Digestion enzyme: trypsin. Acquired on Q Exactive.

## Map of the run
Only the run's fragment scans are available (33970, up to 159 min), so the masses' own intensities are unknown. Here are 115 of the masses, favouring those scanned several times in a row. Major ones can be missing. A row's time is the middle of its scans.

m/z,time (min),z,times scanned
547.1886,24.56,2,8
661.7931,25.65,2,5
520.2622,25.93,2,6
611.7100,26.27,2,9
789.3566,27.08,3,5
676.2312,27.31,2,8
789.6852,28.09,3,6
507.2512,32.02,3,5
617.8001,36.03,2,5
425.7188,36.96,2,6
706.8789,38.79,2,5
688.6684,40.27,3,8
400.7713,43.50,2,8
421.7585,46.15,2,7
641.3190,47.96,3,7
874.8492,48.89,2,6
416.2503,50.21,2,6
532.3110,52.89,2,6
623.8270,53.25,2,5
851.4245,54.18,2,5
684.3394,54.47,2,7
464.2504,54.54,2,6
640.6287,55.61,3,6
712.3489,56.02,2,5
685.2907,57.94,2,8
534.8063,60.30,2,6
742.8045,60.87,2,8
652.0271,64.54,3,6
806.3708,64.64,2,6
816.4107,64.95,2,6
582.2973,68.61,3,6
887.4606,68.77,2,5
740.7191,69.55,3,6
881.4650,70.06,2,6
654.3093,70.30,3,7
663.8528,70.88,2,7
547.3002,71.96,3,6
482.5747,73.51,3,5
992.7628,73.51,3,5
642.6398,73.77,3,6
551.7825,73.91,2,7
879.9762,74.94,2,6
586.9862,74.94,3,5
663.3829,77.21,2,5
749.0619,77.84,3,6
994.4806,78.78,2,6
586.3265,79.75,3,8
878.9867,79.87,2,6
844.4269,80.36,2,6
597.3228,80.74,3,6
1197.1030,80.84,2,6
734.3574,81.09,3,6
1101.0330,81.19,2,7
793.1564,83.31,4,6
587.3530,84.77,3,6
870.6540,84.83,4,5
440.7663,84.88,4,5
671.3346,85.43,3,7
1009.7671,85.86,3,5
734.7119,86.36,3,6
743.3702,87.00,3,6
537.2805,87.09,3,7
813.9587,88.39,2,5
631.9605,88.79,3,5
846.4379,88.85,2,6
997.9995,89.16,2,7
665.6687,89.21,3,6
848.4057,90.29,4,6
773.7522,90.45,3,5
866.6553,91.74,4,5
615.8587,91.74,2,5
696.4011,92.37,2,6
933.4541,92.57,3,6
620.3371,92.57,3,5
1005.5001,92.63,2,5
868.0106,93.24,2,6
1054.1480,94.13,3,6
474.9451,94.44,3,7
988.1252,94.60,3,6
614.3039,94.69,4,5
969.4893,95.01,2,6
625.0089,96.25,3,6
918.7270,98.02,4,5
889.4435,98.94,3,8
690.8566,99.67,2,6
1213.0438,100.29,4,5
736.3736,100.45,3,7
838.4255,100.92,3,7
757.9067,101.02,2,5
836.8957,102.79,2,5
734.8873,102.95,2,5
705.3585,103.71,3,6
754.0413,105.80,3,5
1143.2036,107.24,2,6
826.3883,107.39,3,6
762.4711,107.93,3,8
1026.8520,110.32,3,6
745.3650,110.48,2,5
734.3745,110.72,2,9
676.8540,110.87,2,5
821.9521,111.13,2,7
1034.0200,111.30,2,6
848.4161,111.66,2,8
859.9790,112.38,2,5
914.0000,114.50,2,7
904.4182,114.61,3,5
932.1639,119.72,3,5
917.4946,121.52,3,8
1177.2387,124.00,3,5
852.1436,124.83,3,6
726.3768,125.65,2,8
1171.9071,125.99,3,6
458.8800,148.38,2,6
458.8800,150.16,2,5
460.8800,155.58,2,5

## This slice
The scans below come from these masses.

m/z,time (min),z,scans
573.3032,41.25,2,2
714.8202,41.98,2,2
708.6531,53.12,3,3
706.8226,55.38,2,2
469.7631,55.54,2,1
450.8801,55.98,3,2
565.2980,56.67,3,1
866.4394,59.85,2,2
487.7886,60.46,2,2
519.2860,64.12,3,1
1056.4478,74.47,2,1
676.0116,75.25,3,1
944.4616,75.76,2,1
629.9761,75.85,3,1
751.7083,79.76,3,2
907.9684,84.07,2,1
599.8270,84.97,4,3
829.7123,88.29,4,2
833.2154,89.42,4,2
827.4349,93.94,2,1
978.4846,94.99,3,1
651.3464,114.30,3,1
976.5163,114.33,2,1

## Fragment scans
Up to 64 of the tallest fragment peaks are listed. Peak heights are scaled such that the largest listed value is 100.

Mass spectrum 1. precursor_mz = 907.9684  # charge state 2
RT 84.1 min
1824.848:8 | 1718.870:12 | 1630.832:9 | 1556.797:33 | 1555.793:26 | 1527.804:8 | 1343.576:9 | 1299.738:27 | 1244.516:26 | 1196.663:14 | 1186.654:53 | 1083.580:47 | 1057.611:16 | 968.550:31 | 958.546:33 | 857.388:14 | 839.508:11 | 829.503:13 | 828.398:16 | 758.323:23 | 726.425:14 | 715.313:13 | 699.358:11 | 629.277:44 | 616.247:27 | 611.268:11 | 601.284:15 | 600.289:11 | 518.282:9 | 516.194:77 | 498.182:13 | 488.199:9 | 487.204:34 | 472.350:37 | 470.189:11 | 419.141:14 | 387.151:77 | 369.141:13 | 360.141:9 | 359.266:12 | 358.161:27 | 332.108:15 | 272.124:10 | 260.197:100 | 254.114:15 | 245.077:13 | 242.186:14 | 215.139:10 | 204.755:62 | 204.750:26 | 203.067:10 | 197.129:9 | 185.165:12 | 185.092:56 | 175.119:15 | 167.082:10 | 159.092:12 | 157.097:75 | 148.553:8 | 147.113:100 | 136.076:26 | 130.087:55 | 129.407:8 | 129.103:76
Peak assignments: [(129.103, "y(1)-18"), (130.087, "y(1)-17"), (147.113, "y(1)"), (157.097, "a(2)"), (167.082, "b(2)-18"), (185.092, "b(2)"), (203.067, "SD internal"), (242.186, "y(2)-18"), (245.077, "DE internal"), (254.114, "b(3)-18"), (260.197, "y(2)"), (272.124, "b(3)"), (332.108, "SDE internal"), (358.161, "DEI internal"), (359.266, "y(3)"), (369.141, "b(4)-18"), (387.151, "b(4)"), (419.141, "SSDE internal"), (472.350, "y(4)"), (487.204, "DEIE internal"), (488.199, "a(5)"), (498.182, "b(5)-18"), (516.194, "b(5)"), (601.284, "a(6)"), (611.268, "b(6)-18"), (629.277, "b(6)"), (758.323, "b(7)"), (829.503, "y(7)"), (857.388, "b(8)"), (958.546, "y(8)"), (1057.611, "y(9)"), (1186.654, "y(10)"), (1244.516, "b(11)"), (1299.738, "y(11)"), (1343.576, "b(12)"), (1630.832, "y(14)")]
Interpretation: PSSDEIEVEEEVLVLK (prob. 99%)

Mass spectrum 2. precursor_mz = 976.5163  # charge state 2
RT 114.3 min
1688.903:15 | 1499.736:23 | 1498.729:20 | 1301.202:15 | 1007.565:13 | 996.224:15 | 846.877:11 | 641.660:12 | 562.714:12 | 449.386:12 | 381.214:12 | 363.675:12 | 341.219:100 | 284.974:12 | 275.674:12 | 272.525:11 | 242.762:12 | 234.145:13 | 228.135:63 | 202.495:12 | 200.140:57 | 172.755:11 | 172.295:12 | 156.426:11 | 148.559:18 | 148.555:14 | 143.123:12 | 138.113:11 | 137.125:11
Peak assignments: [(200.140, "a(2)"), (228.135, "b(2)"), (234.145, "y(2)"), (341.219, "b(3)"), (381.214, "y(3)"), (1498.729, "y(13)"), (1499.736, "y(13) iso1")]
Interpretation: NLLLSTTEETIEQVFSK (prob. 90%)

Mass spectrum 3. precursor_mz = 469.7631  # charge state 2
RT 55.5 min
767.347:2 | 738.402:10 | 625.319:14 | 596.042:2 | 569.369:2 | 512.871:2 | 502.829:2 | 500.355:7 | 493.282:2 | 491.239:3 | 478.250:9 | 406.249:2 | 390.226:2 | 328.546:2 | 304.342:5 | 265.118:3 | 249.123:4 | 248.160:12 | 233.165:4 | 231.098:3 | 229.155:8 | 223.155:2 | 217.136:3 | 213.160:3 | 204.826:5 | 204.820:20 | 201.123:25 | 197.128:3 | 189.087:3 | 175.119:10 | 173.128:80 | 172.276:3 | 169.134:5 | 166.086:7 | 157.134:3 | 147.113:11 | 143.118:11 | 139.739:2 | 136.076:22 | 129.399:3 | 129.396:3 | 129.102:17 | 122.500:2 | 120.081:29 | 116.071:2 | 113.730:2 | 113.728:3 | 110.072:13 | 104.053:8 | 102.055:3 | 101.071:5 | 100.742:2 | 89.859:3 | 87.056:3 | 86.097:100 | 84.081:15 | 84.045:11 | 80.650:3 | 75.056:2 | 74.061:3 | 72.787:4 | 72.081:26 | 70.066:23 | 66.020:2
Peak assignments: [(74.061, "immonium T"), (84.045, "immonium E-18"), (84.081, "immonium K-17"), (86.097, "immonium L/I"), (102.055, "immonium E"), (120.081, "immonium F"), (129.102, "y(1)-18"), (147.113, "y(1)"), (173.128, "a(2)"), (201.123, "b(2)"), (231.098, "TE internal"), (248.160, "y(2)"), (249.123, "FT internal"), (478.250, "y(4)"), (625.319, "y(5)"), (738.402, "y(6)")]
Interpretation: SLIFTETK (prob. 75%)

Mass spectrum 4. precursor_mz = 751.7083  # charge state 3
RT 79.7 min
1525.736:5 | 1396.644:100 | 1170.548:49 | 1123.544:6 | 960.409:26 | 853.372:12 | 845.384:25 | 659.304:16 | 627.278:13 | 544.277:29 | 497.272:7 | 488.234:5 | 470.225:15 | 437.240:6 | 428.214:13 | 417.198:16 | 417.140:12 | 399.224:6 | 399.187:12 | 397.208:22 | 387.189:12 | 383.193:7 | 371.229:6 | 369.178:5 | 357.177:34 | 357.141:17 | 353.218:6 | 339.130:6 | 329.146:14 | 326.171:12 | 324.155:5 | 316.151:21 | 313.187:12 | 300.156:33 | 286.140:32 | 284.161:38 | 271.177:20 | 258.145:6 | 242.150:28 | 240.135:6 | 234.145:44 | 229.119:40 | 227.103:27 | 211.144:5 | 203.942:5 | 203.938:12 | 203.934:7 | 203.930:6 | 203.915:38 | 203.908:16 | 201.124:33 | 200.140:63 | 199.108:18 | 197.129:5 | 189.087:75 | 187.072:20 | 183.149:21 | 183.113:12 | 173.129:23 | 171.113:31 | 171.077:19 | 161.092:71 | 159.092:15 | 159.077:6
Peak assignments: [(159.077, "DA-28 internal"), (159.092, "immonium W"), (161.092, "a(2)"), (171.077, "b(2)-18"), (171.113, "AV internal"), (173.129, "SL-28 internal"), (183.113, "SL-18 internal"), (183.149, "PI-28 internal"), (187.072, "DA internal"), (189.087, "b(2)"), (199.108, "y(3)^2"), (200.140, "AK internal"), (201.124, "SL internal"), (211.144, "PI internal"), (227.103, "PE internal"), (229.119, "LD internal"), (234.145, "y(2)"), (242.150, "AVA internal"), (271.177, "AAK internal"), (284.161, "b(3)-18"), (286.140, "DAV internal"), (300.156, "LDA internal"), (313.187, "AVAA internal"), (316.151, "SLD internal"), (324.155, "PEP internal"), (326.171, "PID internal"), (357.177, "DAVA internal"), (387.189, "SLDA internal"), (397.208, "y(3)"), (399.187, "b(4)-18"), (399.224, "LDAV internal"), (417.140, "DWD internal"), (417.198, "b(4)"), (437.240, "PEPI internal"), (470.225, "b(5)-18"), (488.234, "b(5)"), (544.277, "y(4)"), (627.278, "PIDWD internal"), (659.304, "y(5)"), (845.384, "y(6)"), (960.409, "y(7)"), (1170.548, "y(9)"), (1396.644, "y(11)")]
Interpretation: TSLDAVAAKPEPIDWDFYSK (prob. 99%)

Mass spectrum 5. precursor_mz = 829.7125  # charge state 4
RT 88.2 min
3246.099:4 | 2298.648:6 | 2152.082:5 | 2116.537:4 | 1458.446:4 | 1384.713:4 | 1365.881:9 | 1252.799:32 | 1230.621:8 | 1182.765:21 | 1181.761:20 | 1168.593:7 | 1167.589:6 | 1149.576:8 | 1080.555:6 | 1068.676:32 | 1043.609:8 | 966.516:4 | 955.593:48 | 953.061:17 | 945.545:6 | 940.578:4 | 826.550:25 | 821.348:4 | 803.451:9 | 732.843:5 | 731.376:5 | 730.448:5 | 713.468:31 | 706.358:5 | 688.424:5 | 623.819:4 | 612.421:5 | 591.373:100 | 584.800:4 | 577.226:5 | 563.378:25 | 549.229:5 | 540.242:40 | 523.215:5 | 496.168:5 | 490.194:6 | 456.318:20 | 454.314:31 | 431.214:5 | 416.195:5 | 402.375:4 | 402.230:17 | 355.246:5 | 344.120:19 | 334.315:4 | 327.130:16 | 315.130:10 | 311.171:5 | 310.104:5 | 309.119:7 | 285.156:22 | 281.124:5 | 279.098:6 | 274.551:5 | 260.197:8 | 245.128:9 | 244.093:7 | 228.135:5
Peak assignments: [(245.128, "PF internal"), (260.197, "y(2)"), (279.098, "DY internal"), (311.171, "PVN internal"), (344.120, "NND internal"), (355.246, "b(3)"), (402.230, "b(7)^2"), (454.314, "b(4)"), (456.318, "y(4)"), (490.194, "PDYN internal"), (540.242, "PVNND internal"), (563.378, "a(5)"), (577.226, "PDYNS internal"), (591.373, "b(5)"), (612.421, "y(5)"), (623.819, "b(11)-18^2"), (688.424, "b(6)"), (706.358, "b(12)^2"), (713.468, "y(6)"), (803.451, "b(7)"), (826.550, "y(7)"), (953.061, "y(17)^2"), (955.593, "y(8)"), (966.516, "b(8)"), (1068.676, "y(9)"), (1080.555, "b(9)"), (1149.576, "b(10)-18"), (1167.589, "b(10)"), (1168.593, "b(10) iso1"), (1181.761, "y(10)"), (1182.765, "y(10) iso1"), (1252.799, "y(11)"), (1365.881, "y(12)")]
Interpretation: RVVVHPDYNSPFPVNNDIALIELTRPVIK (prob. 99%)

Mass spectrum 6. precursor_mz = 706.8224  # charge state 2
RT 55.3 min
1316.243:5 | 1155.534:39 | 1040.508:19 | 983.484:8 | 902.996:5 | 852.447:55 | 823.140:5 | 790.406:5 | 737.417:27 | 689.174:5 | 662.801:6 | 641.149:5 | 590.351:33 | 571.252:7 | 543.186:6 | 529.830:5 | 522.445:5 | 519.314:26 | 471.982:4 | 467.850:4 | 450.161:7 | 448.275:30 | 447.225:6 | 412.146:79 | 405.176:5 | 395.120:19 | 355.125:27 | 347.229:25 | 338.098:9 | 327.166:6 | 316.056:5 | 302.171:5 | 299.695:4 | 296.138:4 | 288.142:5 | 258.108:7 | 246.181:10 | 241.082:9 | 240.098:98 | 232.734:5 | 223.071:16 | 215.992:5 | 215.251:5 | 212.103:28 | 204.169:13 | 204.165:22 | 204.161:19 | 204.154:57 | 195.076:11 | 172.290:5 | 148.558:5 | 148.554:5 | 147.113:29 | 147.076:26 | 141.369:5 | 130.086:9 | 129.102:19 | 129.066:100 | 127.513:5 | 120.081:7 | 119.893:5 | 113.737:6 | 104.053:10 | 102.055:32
Peak assignments: [(102.055, "a(1)"), (104.053, "immonium M"), (120.081, "immonium F"), (129.102, "y(1)-18"), (130.086, "y(1)-17"), (147.113, "y(1)"), (240.098, "b(2)-18"), (241.082, "b(2)-17"), (246.181, "y(2)"), (258.108, "b(2)"), (302.171, "TTV internal"), (347.229, "y(3)"), (355.125, "b(3)-18"), (405.176, "DFAA internal"), (412.146, "b(4)-18"), (448.275, "y(4)"), (519.314, "y(5)"), (543.186, "b(5)-18"), (590.351, "y(6)"), (737.417, "y(7)"), (852.447, "y(8)"), (983.484, "y(9)"), (1040.508, "y(10)"), (1155.534, "y(11)")]
Interpretation: EQDGMDFAATTVK (prob. 99%)

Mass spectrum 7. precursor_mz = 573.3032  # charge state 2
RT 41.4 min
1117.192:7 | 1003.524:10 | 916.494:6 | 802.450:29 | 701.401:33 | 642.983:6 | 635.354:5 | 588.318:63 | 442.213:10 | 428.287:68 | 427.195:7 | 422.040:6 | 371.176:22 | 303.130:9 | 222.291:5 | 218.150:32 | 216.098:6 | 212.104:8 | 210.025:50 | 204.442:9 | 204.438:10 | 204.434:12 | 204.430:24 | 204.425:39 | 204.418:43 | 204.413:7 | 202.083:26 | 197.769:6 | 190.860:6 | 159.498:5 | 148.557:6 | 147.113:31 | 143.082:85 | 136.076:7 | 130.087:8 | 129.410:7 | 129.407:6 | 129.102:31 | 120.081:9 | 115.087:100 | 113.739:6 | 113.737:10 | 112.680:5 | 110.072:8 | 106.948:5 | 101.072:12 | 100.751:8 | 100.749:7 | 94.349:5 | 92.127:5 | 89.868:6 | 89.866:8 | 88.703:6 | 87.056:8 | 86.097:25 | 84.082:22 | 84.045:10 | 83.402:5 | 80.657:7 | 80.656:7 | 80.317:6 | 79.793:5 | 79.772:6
Peak assignments: [(84.082, "immonium K-17"), (86.097, "immonium L/I"), (87.056, "immonium N"), (115.087, "a(2)"), (129.102, "y(1)-18"), (130.087, "y(1)-17"), (143.082, "b(2)"), (147.113, "y(1)"), (202.083, "SN internal"), (212.104, "b(3)-18"), (216.098, "NT internal"), (218.150, "y(2)"), (303.130, "SNT internal"), (371.176, "IC[+57.0215]P internal"), (427.195, "b(5)-18"), (428.287, "y(4)"), (442.213, "C[+57.0215]PLA internal"), (588.318, "y(5)"), (701.401, "y(6)"), (802.450, "y(7)"), (916.494, "y(8)"), (1003.524, "y(9)")]
Interpretation: AASNTIC[+57.0215]PLAK (prob. 99%)

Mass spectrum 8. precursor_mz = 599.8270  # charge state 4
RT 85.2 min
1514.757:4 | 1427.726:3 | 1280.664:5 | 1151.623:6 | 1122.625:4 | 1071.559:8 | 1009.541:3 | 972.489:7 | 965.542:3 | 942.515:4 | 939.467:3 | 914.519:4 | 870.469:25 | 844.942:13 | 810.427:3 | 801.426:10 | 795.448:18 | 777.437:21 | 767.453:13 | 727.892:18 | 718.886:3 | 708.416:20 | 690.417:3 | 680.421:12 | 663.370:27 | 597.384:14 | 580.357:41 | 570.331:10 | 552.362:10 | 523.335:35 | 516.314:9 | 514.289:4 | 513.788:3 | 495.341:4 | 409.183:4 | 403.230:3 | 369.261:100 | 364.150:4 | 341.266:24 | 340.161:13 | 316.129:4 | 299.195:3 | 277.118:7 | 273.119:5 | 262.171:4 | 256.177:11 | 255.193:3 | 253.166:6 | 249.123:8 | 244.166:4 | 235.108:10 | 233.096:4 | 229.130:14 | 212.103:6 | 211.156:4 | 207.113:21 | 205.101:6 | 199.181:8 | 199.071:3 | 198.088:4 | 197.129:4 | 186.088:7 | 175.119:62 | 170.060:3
Peak assignments: [(175.119, "y(1)"), (186.088, "GQ internal"), (207.113, "SF-28 internal"), (212.103, "PGG internal"), (235.108, "SF internal"), (249.123, "FE-28 internal"), (253.166, "b(5)-18^2"), (256.177, "b(2)"), (262.171, "b(5)^2"), (273.119, "y(2)-17"), (277.118, "FE internal"), (316.129, "EW internal"), (340.161, "PGGQ internal"), (341.266, "a(3)"), (364.150, "SFE internal"), (369.261, "b(3)"), (403.230, "y(3)"), (495.341, "a(5)"), (513.788, "y(8)^2"), (514.289, "y(8)^2 iso1"), (516.314, "y(4)"), (523.335, "b(5)"), (552.362, "a(6)"), (570.331, "y(9)^2"), (580.357, "b(6)"), (663.370, "y(10)^2"), (680.421, "a(7)"), (708.416, "b(7)"), (718.886, "y(11)-18^2"), (727.892, "y(11)^2"), (767.453, "a(8)"), (777.437, "b(8)-18"), (795.448, "b(8)"), (801.426, "y(12)^2"), (844.942, "y(13)^2"), (870.469, "y(7)"), (914.519, "a(9)"), (942.515, "b(9)"), (1009.541, "y(8)-17"), (1071.559, "b(10)"), (1122.625, "y(9)-17")]
Interpretation: RVLPGGQSFEWLRPQELLDR (prob. 99%)

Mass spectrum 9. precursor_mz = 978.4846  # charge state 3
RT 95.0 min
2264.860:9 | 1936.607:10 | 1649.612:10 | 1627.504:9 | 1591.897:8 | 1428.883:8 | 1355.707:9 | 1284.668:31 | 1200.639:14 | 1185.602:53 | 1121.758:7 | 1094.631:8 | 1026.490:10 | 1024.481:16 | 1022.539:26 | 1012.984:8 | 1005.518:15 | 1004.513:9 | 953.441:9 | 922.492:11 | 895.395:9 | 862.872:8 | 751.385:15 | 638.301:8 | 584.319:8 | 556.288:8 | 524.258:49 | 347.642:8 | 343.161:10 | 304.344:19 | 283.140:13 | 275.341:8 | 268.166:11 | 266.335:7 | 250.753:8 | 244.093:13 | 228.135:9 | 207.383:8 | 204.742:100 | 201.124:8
Peak assignments: [(283.140, "PAN internal"), (524.258, "y(4)"), (556.288, "b(5)"), (638.301, "y(5)"), (751.385, "y(6)"), (1005.518, "y(9)-17"), (1022.539, "y(9)"), (1185.602, "y(10)"), (1284.668, "y(11)"), (1355.707, "y(12)")]
Interpretation: WGVNVQAYSGSPANFAVYTGLLNPHDR (prob. 90%)

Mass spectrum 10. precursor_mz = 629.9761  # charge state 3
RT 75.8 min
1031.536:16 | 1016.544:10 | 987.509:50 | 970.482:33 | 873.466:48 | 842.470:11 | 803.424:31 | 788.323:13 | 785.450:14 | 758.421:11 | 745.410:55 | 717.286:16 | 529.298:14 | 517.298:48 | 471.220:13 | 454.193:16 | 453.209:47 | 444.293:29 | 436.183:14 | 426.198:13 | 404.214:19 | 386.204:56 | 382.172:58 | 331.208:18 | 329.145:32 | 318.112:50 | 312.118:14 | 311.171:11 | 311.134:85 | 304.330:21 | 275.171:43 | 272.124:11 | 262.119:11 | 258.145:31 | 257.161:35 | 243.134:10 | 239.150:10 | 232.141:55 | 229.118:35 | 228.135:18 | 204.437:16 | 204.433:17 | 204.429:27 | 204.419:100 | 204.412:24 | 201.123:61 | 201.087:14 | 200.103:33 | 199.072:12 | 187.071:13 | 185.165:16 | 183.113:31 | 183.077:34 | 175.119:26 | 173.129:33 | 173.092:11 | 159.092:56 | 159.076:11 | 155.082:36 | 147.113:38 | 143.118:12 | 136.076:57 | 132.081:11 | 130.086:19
Peak assignments: [(130.086, "y(1)-17"), (147.113, "y(1)"), (159.076, "DA-28 internal"), (173.092, "a(2)"), (183.077, "b(2)-18"), (187.071, "DA internal"), (200.103, "AQ internal"), (201.087, "b(2)"), (201.123, "DL-28 internal"), (228.135, "LN internal"), (229.118, "DL internal"), (243.134, "LE internal"), (257.161, "y(2)-18"), (258.145, "y(2)-17"), (275.171, "y(2)"), (311.134, "b(3)-18"), (312.118, "b(3)-17"), (318.112, "AMD internal"), (329.145, "b(3)"), (382.172, "b(4)-18"), (386.204, "y(3)-18"), (404.214, "y(3)"), (453.209, "b(5)-18"), (454.193, "b(5)-17"), (471.220, "b(5)"), (517.298, "y(4)"), (717.286, "b(7)"), (745.410, "y(6)"), (788.323, "b(8)"), (873.466, "y(8)"), (970.482, "y(9)-17"), (987.509, "y(9)")]
Interpretation: EAQAAMDALNGADLLEQK (prob. 99%)

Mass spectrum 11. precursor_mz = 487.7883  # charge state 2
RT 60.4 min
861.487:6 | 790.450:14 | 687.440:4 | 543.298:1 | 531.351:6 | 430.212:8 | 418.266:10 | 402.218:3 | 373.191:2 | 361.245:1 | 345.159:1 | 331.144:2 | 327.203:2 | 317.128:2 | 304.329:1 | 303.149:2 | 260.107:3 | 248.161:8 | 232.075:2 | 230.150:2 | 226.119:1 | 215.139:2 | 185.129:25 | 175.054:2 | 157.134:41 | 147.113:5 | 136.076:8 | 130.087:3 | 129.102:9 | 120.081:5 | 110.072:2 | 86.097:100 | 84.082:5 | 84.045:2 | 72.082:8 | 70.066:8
Peak assignments: [(72.082, "immonium V"), (84.082, "immonium K-17"), (86.097, "immonium L/I"), (129.102, "y(1)-18"), (130.087, "y(1)-17"), (147.113, "y(1)"), (157.134, "a(2)"), (175.054, "AC internal"), (185.129, "b(2)"), (215.139, "IT internal"), (230.150, "y(2)-18"), (232.075, "ACG internal"), (248.161, "y(2)"), (260.107, "CGV internal"), (327.203, "GVIG internal"), (331.144, "ACGV internal"), (345.159, "b(4)"), (361.245, "y(3)"), (373.191, "CGVI internal"), (418.266, "y(4)"), (531.351, "y(5)"), (687.440, "y(7)"), (790.450, "y(8)"), (861.487, "y(9)")]
Interpretation: LACGVIGITK (prob. 99%)

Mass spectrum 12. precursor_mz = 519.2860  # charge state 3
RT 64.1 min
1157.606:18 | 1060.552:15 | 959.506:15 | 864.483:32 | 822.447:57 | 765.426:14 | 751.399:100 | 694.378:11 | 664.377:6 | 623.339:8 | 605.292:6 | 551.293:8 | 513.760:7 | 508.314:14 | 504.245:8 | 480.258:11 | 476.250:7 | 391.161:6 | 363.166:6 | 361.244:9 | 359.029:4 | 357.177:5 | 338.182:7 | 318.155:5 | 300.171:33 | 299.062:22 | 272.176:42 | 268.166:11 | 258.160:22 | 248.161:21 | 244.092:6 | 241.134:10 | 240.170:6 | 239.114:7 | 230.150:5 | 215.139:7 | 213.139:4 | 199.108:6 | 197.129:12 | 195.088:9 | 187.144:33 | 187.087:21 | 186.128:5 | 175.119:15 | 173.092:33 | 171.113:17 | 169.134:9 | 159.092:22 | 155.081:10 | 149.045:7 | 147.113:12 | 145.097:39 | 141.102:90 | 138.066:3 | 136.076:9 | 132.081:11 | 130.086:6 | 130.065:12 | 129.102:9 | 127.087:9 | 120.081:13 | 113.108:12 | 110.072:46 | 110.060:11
Peak assignments: [(110.072, "immonium H"), (136.076, "immonium Y"), (159.092, "immonium W"), (175.119, "y(1)"), (272.176, "a(2)"), (300.171, "b(2)"), (338.182, "y(2)"), (480.258, "y(8)^2"), (551.293, "y(4)"), (664.377, "y(5)"), (765.426, "y(6)"), (822.447, "y(7)"), (959.506, "y(8)"), (1060.552, "y(9)"), (1157.606, "y(10)")]
Interpretation: IWVPTHGTINVYR (prob. 99%)

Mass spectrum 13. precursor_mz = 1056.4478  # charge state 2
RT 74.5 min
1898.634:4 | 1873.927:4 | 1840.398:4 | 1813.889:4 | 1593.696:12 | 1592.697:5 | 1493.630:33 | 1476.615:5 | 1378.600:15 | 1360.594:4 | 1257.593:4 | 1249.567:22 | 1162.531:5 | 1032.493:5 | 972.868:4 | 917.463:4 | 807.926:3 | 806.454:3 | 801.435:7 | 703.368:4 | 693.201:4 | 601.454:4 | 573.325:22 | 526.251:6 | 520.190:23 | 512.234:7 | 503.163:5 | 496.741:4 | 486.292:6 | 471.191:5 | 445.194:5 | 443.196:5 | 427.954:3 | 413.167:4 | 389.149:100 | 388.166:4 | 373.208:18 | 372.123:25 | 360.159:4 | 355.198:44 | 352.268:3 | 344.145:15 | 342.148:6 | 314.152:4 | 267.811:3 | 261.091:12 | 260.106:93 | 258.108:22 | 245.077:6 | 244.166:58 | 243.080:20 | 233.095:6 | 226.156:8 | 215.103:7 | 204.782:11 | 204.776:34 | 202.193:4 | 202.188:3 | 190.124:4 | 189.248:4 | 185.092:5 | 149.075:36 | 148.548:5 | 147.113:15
Peak assignments: [(147.113, "y(1)"), (215.103, "VD internal"), (226.156, "y(2)-18"), (233.095, "EM-28 internal"), (243.080, "b(2)-17"), (244.166, "y(2)"), (245.077, "DE internal"), (258.108, "QE internal"), (260.106, "b(2)"), (261.091, "EM internal"), (342.148, "EMV-18 internal"), (344.145, "VDE internal"), (355.198, "y(3)-18"), (360.159, "EMV internal"), (372.123, "b(3)-17"), (373.208, "y(3)"), (389.149, "b(3)"), (486.292, "y(4)"), (503.163, "b(4)-17"), (520.190, "b(4)"), (573.325, "y(5)"), (801.435, "y(7)"), (1162.531, "y(10)"), (1249.567, "y(11)"), (1360.594, "y(12)-18"), (1378.600, "y(12)"), (1476.615, "y(13)-17"), (1493.630, "y(13)"), (1592.697, "y(14)")]
Interpretation: MQEMVDESMDDVESIEPK (prob. 99%)

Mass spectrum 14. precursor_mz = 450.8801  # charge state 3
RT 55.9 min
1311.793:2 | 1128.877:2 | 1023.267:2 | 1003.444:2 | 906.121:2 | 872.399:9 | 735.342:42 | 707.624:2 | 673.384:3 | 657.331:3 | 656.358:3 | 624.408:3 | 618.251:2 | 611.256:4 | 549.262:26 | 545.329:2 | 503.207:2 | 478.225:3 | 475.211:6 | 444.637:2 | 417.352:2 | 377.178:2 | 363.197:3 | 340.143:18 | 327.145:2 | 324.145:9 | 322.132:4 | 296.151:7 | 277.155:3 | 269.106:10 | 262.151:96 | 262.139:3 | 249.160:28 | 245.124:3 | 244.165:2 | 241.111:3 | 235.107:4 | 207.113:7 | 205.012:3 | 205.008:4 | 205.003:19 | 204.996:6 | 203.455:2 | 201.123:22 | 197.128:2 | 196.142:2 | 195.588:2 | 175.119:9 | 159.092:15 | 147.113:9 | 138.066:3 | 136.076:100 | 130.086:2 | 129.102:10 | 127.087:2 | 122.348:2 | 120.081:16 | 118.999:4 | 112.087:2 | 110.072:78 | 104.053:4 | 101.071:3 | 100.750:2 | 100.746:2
Peak assignments: [(104.053, "immonium M"), (110.072, "immonium H"), (112.087, "immonium R-17"), (136.076, "immonium Y"), (159.092, "immonium W"), (175.119, "y(1)"), (207.113, "YA-28 internal"), (235.107, "YA internal"), (241.111, "MH-28 internal"), (245.124, "y(2)-17"), (249.160, "a(2)"), (262.151, "y(2)"), (269.106, "MH internal"), (277.155, "b(2)"), (296.151, "HW-28 internal"), (324.145, "HW internal"), (340.143, "AMH internal"), (377.178, "y(3)"), (478.225, "y(4)"), (503.207, "YAMH internal"), (549.262, "y(5)"), (735.342, "y(6)"), (872.399, "y(7)"), (1003.444, "y(8)")]
Interpretation: IYAMHWATDSR (prob. 99%)

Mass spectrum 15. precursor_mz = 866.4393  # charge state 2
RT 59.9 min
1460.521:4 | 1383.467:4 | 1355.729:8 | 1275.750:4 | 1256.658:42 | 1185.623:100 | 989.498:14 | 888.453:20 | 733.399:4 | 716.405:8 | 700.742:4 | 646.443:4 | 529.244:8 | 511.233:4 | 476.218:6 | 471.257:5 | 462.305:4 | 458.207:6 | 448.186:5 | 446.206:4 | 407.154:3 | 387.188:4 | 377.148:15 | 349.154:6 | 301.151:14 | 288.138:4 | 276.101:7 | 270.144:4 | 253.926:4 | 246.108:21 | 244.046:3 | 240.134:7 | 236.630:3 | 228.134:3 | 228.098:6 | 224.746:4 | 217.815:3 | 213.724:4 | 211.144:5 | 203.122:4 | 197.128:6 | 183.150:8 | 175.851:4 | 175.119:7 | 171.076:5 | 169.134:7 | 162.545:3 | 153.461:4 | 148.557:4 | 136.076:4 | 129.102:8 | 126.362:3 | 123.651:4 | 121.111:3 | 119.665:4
Peak assignments: [(169.134, "PV-28 internal"), (171.076, "b(2)-18"), (175.119, "y(1)"), (197.128, "PV internal"), (228.098, "b(3)-18"), (228.134, "NI internal"), (246.108, "b(3)"), (276.101, "SGM internal"), (288.138, "GMV internal"), (349.154, "a(4)"), (377.148, "b(4)"), (458.207, "b(5)-18"), (476.218, "b(5)"), (529.244, "b(6)-18"), (716.405, "y(6)"), (888.453, "y(8)"), (989.498, "y(9)"), (1185.623, "y(11)"), (1256.658, "y(12)"), (1355.729, "y(13)")]
Interpretation: TSGMVAPVTGDNNISIR (prob. 99%)

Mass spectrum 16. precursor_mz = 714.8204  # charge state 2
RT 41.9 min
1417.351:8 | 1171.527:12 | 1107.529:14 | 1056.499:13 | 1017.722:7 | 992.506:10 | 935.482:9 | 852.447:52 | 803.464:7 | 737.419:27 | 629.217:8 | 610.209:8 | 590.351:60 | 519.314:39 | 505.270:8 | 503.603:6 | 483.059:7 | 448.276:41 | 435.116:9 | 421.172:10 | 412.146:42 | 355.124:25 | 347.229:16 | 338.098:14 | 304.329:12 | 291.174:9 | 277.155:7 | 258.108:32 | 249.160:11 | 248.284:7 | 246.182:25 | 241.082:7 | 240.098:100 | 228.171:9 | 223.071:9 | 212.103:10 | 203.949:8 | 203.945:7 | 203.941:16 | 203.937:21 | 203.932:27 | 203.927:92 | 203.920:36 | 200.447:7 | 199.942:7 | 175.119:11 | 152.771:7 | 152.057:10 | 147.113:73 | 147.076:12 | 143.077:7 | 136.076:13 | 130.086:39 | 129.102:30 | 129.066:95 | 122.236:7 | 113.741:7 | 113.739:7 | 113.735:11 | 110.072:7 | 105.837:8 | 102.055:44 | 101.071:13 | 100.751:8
Relative to scan 6, this peptide measures about 16.00 Da heavier. Recurring here: that scan's y(1), y(2), y(3), y(4), y(5), y(6), y(7) and y(8). Moved by the same mass: that scan's y(10) to 1056.499, y(11) to 1171.527.
Peak assignments: [(101.071, "immonium Q"), (102.055, "a(1)"), (129.102, "y(1)-18"), (130.086, "y(1)-17"), (147.113, "y(1)"), (228.171, "y(2)-18"), (240.098, "b(2)-18"), (241.082, "b(2)-17"), (246.182, "y(2)"), (258.108, "b(2)"), (347.229, "y(3)"), (355.124, "b(3)-18"), (412.146, "b(4)-18"), (435.116, "DGM[+15.9949]D internal"), (448.276, "y(4)"), (519.314, "y(5)"), (590.351, "y(6)"), (737.419, "y(7)"), (852.447, "y(8)"), (935.482, "y(9)-64"), (992.506, "y(10)-64"), (1056.499, "y(10)"), (1107.529, "y(11)-64"), (1171.527, "y(11)")]
Interpretation: EQDGM[+15.9949]DFAATTVK (prob. 99%)

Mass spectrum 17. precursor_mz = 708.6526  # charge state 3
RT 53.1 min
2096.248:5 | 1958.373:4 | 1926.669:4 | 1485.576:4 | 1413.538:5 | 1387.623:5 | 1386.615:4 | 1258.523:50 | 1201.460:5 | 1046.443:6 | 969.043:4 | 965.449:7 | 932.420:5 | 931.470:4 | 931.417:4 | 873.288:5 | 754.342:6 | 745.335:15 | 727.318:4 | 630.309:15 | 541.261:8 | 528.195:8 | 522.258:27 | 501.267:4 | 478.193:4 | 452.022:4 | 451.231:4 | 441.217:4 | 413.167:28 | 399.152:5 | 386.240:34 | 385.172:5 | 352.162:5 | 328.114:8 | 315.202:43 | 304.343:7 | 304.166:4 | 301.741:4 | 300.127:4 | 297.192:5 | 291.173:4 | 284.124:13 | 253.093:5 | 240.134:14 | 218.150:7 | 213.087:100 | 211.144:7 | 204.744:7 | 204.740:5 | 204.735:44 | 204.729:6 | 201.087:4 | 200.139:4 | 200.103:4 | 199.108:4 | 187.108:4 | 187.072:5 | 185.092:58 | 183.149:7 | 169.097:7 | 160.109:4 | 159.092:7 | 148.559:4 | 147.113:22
Peak assignments: [(147.113, "y(1)"), (159.092, "immonium W"), (183.149, "a(2)"), (200.139, "y(2)-18"), (211.144, "b(2)"), (218.150, "y(2)"), (240.134, "APA internal"), (284.124, "PDA internal"), (297.192, "y(3)-18"), (315.202, "y(3)"), (328.114, "DPD internal"), (386.240, "y(4)"), (399.152, "DPDA internal"), (413.167, "PDAE internal"), (501.267, "y(5)"), (541.261, "PDAEK internal"), (630.309, "y(6)"), (745.335, "y(7)"), (931.417, "y(8)"), (932.420, "y(8) iso1"), (1046.443, "y(9)"), (1258.523, "y(11)"), (1386.615, "y(12)"), (1387.623, "y(12) iso1")]
Interpretation: IPDPDAEKPDDWDEDAPAK (prob. 99%)

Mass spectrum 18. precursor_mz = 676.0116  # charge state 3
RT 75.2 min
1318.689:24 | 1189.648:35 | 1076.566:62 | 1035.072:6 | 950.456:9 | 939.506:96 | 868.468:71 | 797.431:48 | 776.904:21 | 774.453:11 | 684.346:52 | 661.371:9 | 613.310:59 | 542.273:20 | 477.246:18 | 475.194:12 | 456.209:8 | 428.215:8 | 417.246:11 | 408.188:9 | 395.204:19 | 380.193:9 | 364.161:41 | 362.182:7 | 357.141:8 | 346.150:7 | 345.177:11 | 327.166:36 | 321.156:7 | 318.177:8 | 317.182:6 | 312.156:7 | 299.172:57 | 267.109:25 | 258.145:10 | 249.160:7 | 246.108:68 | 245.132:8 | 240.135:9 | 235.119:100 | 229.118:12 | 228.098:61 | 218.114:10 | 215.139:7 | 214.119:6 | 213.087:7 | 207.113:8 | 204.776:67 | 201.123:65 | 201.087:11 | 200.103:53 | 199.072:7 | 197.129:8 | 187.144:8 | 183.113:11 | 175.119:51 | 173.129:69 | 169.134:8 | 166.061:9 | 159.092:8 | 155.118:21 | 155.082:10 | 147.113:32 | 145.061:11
Peak assignments: [(145.061, "b(2)"), (173.129, "TV-28 internal"), (175.119, "y(1)"), (183.113, "TV-18 internal"), (201.123, "TV internal"), (218.114, "a(3)"), (228.098, "b(3)-18"), (229.118, "VE internal"), (235.119, "PH internal"), (240.135, "GTV-18 internal"), (246.108, "b(3)"), (258.145, "GTV internal"), (267.109, "HE internal"), (317.182, "a(4)"), (321.156, "y(2)-17"), (327.166, "b(4)-18"), (345.177, "b(4)"), (346.150, "EPH-18 internal"), (362.182, "HEL-18 internal"), (364.161, "EPH internal"), (380.193, "HEL internal"), (395.204, "y(3)"), (456.209, "b(5)-18"), (477.246, "PHEL internal"), (542.273, "y(4)"), (613.310, "y(5)"), (684.346, "y(6)"), (776.904, "y(14)^2"), (797.431, "y(7)"), (868.468, "y(8)"), (939.506, "y(9)"), (950.456, "b(9)"), (1076.566, "y(10)"), (1189.648, "y(11)"), (1318.689, "y(12)")]
Interpretation: SGTVEPHELHAALAAFGYR (prob. 99%)

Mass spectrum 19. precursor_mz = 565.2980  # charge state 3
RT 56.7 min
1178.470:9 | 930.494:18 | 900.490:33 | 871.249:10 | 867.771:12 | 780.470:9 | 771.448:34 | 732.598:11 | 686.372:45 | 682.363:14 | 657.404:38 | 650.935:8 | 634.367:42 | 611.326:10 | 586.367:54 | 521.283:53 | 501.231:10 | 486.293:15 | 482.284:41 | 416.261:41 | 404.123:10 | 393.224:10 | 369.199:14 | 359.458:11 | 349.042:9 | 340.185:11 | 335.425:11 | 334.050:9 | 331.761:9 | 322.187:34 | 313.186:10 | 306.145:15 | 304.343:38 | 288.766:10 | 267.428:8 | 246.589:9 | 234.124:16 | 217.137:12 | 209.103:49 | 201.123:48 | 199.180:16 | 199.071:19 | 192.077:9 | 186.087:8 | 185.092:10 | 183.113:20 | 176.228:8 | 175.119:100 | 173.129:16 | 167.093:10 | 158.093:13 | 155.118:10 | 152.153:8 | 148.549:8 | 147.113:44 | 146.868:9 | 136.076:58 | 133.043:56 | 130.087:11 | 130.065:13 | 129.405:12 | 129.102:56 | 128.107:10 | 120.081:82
Peak assignments: [(133.043, "immonium C(cam)"), (158.093, "y(1)-17"), (175.119, "y(1)"), (209.103, "b(2)"), (313.186, "IAQ internal"), (322.187, "b(3)"), (393.224, "b(4)"), (404.123, "C[+57.0215]EN internal"), (416.261, "y(3)"), (521.283, "b(5)"), (586.367, "y(5)"), (634.367, "b(6)"), (657.404, "y(6)"), (771.448, "y(7)"), (900.490, "y(8)")]
Interpretation: AHIAQLC[+57.0215]ENAGLLQR (prob. 99%)
Probably co-isolated: ESHTFAHTSSEEVMAELGHR, charge 4, m/z 564.51; its peaks: y(3) 369.199, y(4) 482.284, y(5) 611.326, y(6) 682.363

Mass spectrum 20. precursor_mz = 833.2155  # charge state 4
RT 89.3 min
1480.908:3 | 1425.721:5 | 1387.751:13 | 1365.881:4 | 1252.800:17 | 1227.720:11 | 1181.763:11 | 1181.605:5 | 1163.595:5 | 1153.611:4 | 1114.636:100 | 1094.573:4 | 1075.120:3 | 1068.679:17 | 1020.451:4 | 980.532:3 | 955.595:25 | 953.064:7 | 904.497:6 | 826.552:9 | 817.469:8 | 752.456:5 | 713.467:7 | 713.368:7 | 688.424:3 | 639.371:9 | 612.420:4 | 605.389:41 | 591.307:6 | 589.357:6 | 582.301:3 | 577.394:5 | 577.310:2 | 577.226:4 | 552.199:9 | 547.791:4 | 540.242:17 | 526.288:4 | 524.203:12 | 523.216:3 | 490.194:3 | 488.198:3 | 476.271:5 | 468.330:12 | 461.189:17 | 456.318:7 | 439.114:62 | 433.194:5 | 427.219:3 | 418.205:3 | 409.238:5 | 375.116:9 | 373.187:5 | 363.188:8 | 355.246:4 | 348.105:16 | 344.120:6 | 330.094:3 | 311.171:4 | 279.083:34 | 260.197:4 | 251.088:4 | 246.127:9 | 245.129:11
Compared with scan 5, the neutral mass is about 14.01 Da heavier. The peaks in common include that scan's y(6), y(7), y(8), y(9), y(10), y(11), y(12) and y(17)^2. Moved by the same mass, divided by the ion's charge: scan 5's b(4) to 468.330, b(5) to 605.389, b(7) to 817.469, b(7)^2 to 409.238, b(8) to 980.532.
Peak assignments: [(260.197, "y(2)"), (311.171, "PVN internal"), (344.120, "NND internal"), (409.238, "b(7)^2"), (456.318, "y(4)"), (468.330, "b(4)"), (490.194, "PDYN internal"), (540.242, "PVNND internal"), (547.791, "b(9)^2"), (577.226, "PDYNS internal"), (577.394, "a(5)"), (582.301, "b(10)-18^2"), (591.307, "b(10)^2"), (605.389, "b(5)"), (612.420, "y(5)"), (713.368, "b(12)^2"), (713.467, "y(6)"), (817.469, "b(7)"), (826.552, "y(7)"), (953.064, "y(17)^2"), (955.595, "y(8)"), (980.532, "b(8)"), (1068.679, "y(9)"), (1075.120, "y(19)^2"), (1094.573, "b(9)"), (1153.611, "a(10)"), (1163.595, "b(10)-18"), (1181.605, "b(10)"), (1181.763, "y(10)"), (1252.800, "y(11)"), (1365.881, "y(12)"), (1425.721, "b(12)"), (1480.908, "y(13)")]
Interpretation: R[+14.0157]VVVHPDYNSPFPVNNDIALIELTRPVIK (prob. 75%)

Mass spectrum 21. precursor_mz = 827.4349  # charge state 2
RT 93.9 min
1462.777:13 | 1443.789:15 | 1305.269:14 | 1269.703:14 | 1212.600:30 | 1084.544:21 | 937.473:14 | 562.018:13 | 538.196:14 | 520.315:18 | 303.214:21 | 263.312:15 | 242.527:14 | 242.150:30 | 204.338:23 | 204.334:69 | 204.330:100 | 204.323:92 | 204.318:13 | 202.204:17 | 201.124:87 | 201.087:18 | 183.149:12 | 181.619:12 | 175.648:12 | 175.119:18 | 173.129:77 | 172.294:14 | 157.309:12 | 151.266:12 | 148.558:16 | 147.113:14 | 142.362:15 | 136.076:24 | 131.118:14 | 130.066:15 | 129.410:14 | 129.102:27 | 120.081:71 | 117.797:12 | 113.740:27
Peak assignments: [(120.081, "immonium F"), (129.102, "y(1)-18"), (147.113, "y(1)"), (173.129, "a(2)"), (201.124, "b(2)"), (303.214, "y(2)"), (937.473, "y(8)"), (1084.544, "y(9)"), (1212.600, "y(10)")]
Interpretation: SILQQFSDFLGDRK (prob. 90%)

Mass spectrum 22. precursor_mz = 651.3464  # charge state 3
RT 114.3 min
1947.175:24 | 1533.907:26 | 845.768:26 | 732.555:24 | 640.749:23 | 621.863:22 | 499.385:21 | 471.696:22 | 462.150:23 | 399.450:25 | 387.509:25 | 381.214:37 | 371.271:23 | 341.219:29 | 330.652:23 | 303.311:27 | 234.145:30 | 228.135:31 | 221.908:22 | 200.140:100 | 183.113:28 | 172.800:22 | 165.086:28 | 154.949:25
Same neutral mass as scan 2, in a different charge state and at about the same time. Recurring here: scan 2's b(2), b(3), y(2) and y(3).
Peak assignments: [(200.140, "a(2)"), (228.135, "b(2)"), (234.145, "y(2)"), (341.219, "b(3)"), (381.214, "y(3)")]
Interpretation: NLLLSTTEETIEQVFSK (prob. 90%)

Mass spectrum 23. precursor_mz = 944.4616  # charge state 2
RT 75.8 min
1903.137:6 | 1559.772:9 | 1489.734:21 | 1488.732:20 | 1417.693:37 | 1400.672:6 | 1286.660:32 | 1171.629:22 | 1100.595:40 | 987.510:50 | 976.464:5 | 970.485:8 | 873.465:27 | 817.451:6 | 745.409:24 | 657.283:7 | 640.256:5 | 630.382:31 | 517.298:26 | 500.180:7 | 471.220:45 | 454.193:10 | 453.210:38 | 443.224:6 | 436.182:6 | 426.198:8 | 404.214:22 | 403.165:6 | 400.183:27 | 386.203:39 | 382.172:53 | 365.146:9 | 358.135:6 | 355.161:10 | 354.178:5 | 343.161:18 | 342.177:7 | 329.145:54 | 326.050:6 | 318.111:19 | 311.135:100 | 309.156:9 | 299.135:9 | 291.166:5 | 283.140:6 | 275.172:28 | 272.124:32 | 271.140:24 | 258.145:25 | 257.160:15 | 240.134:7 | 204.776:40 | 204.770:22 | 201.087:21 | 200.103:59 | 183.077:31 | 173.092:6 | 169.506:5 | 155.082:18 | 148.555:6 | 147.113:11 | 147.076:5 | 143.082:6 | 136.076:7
Same neutral mass as scan 10, in a different charge state and at about the same time. Recurring here: scan 10's b(5), y(1), y(2), y(3), y(4), y(6), y(8) and y(9).
Peak assignments: [(143.082, "AA internal"), (147.113, "y(1)"), (173.092, "a(2)"), (183.077, "b(2)-18"), (200.103, "AQ internal"), (201.087, "b(2)"), (257.160, "y(2)-18"), (258.145, "y(2)-17"), (271.140, "AQA internal"), (275.172, "y(2)"), (311.135, "b(3)-18"), (318.111, "AMD internal"), (329.145, "b(3)"), (342.177, "AQAA internal"), (358.135, "NGAD internal"), (382.172, "b(4)-18"), (386.203, "y(3)-18"), (400.183, "b(4)"), (404.214, "y(3)"), (443.224, "a(5)"), (453.210, "b(5)-18"), (454.193, "b(5)-17"), (471.220, "b(5)"), (517.298, "y(4)"), (630.382, "y(5)"), (745.409, "y(6)"), (873.465, "y(8)"), (970.485, "y(9)-17"), (987.510, "y(9)"), (1100.595, "y(10)"), (1171.629, "y(11)"), (1286.660, "y(12)"), (1400.672, "y(13)-17"), (1417.693, "y(13)"), (1488.732, "y(14)"), (1489.734, "y(14) iso1"), (1559.772, "y(15)")]
Interpretation: EAQAAMDALNGADLLEQK (prob. 99%)

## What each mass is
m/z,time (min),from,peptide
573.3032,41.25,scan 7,AASNTIC[+57.0215]PLAK
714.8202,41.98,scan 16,EQDGM[+15.9949]DFAATTVK
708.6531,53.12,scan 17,IPDPDAEKPDDWDEDAPAK
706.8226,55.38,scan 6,EQDGMDFAATTVK
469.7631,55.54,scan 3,SLIFTETK (uncertain)
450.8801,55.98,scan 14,IYAMHWATDSR
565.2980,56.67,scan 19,AHIAQLC[+57.0215]ENAGLLQR
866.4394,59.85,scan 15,TSGMVAPVTGDNNISIR
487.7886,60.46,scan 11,LACGVIGITK
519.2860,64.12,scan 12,IWVPTHGTINVYR
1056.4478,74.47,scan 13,MQEMVDESMDDVESIEPK
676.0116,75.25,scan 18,SGTVEPHELHAALAAFGYR
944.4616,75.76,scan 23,EAQAAMDALNGADLLEQK
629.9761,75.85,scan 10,EAQAAMDALNGADLLEQK
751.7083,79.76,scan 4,TSLDAVAAKPEPIDWDFYSK
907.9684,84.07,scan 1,PSSDEIEVEEEVLVLK
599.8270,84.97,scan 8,RVLPGGQSFEWLRPQELLDR
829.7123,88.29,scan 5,RVVVHPDYNSPFPVNNDIALIELTRPVIK
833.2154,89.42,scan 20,R[+14.0157]VVVHPDYNSPFPVNNDIALIELTRPVIK (uncertain)
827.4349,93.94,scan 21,SILQQFSDFLGDRK
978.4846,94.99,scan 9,WGVNVQAYSGSPANFAVYTGLLNPHDR
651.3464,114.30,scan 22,NLLLSTTEETIEQVFSK
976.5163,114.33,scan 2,NLLLSTTEETIEQVFSK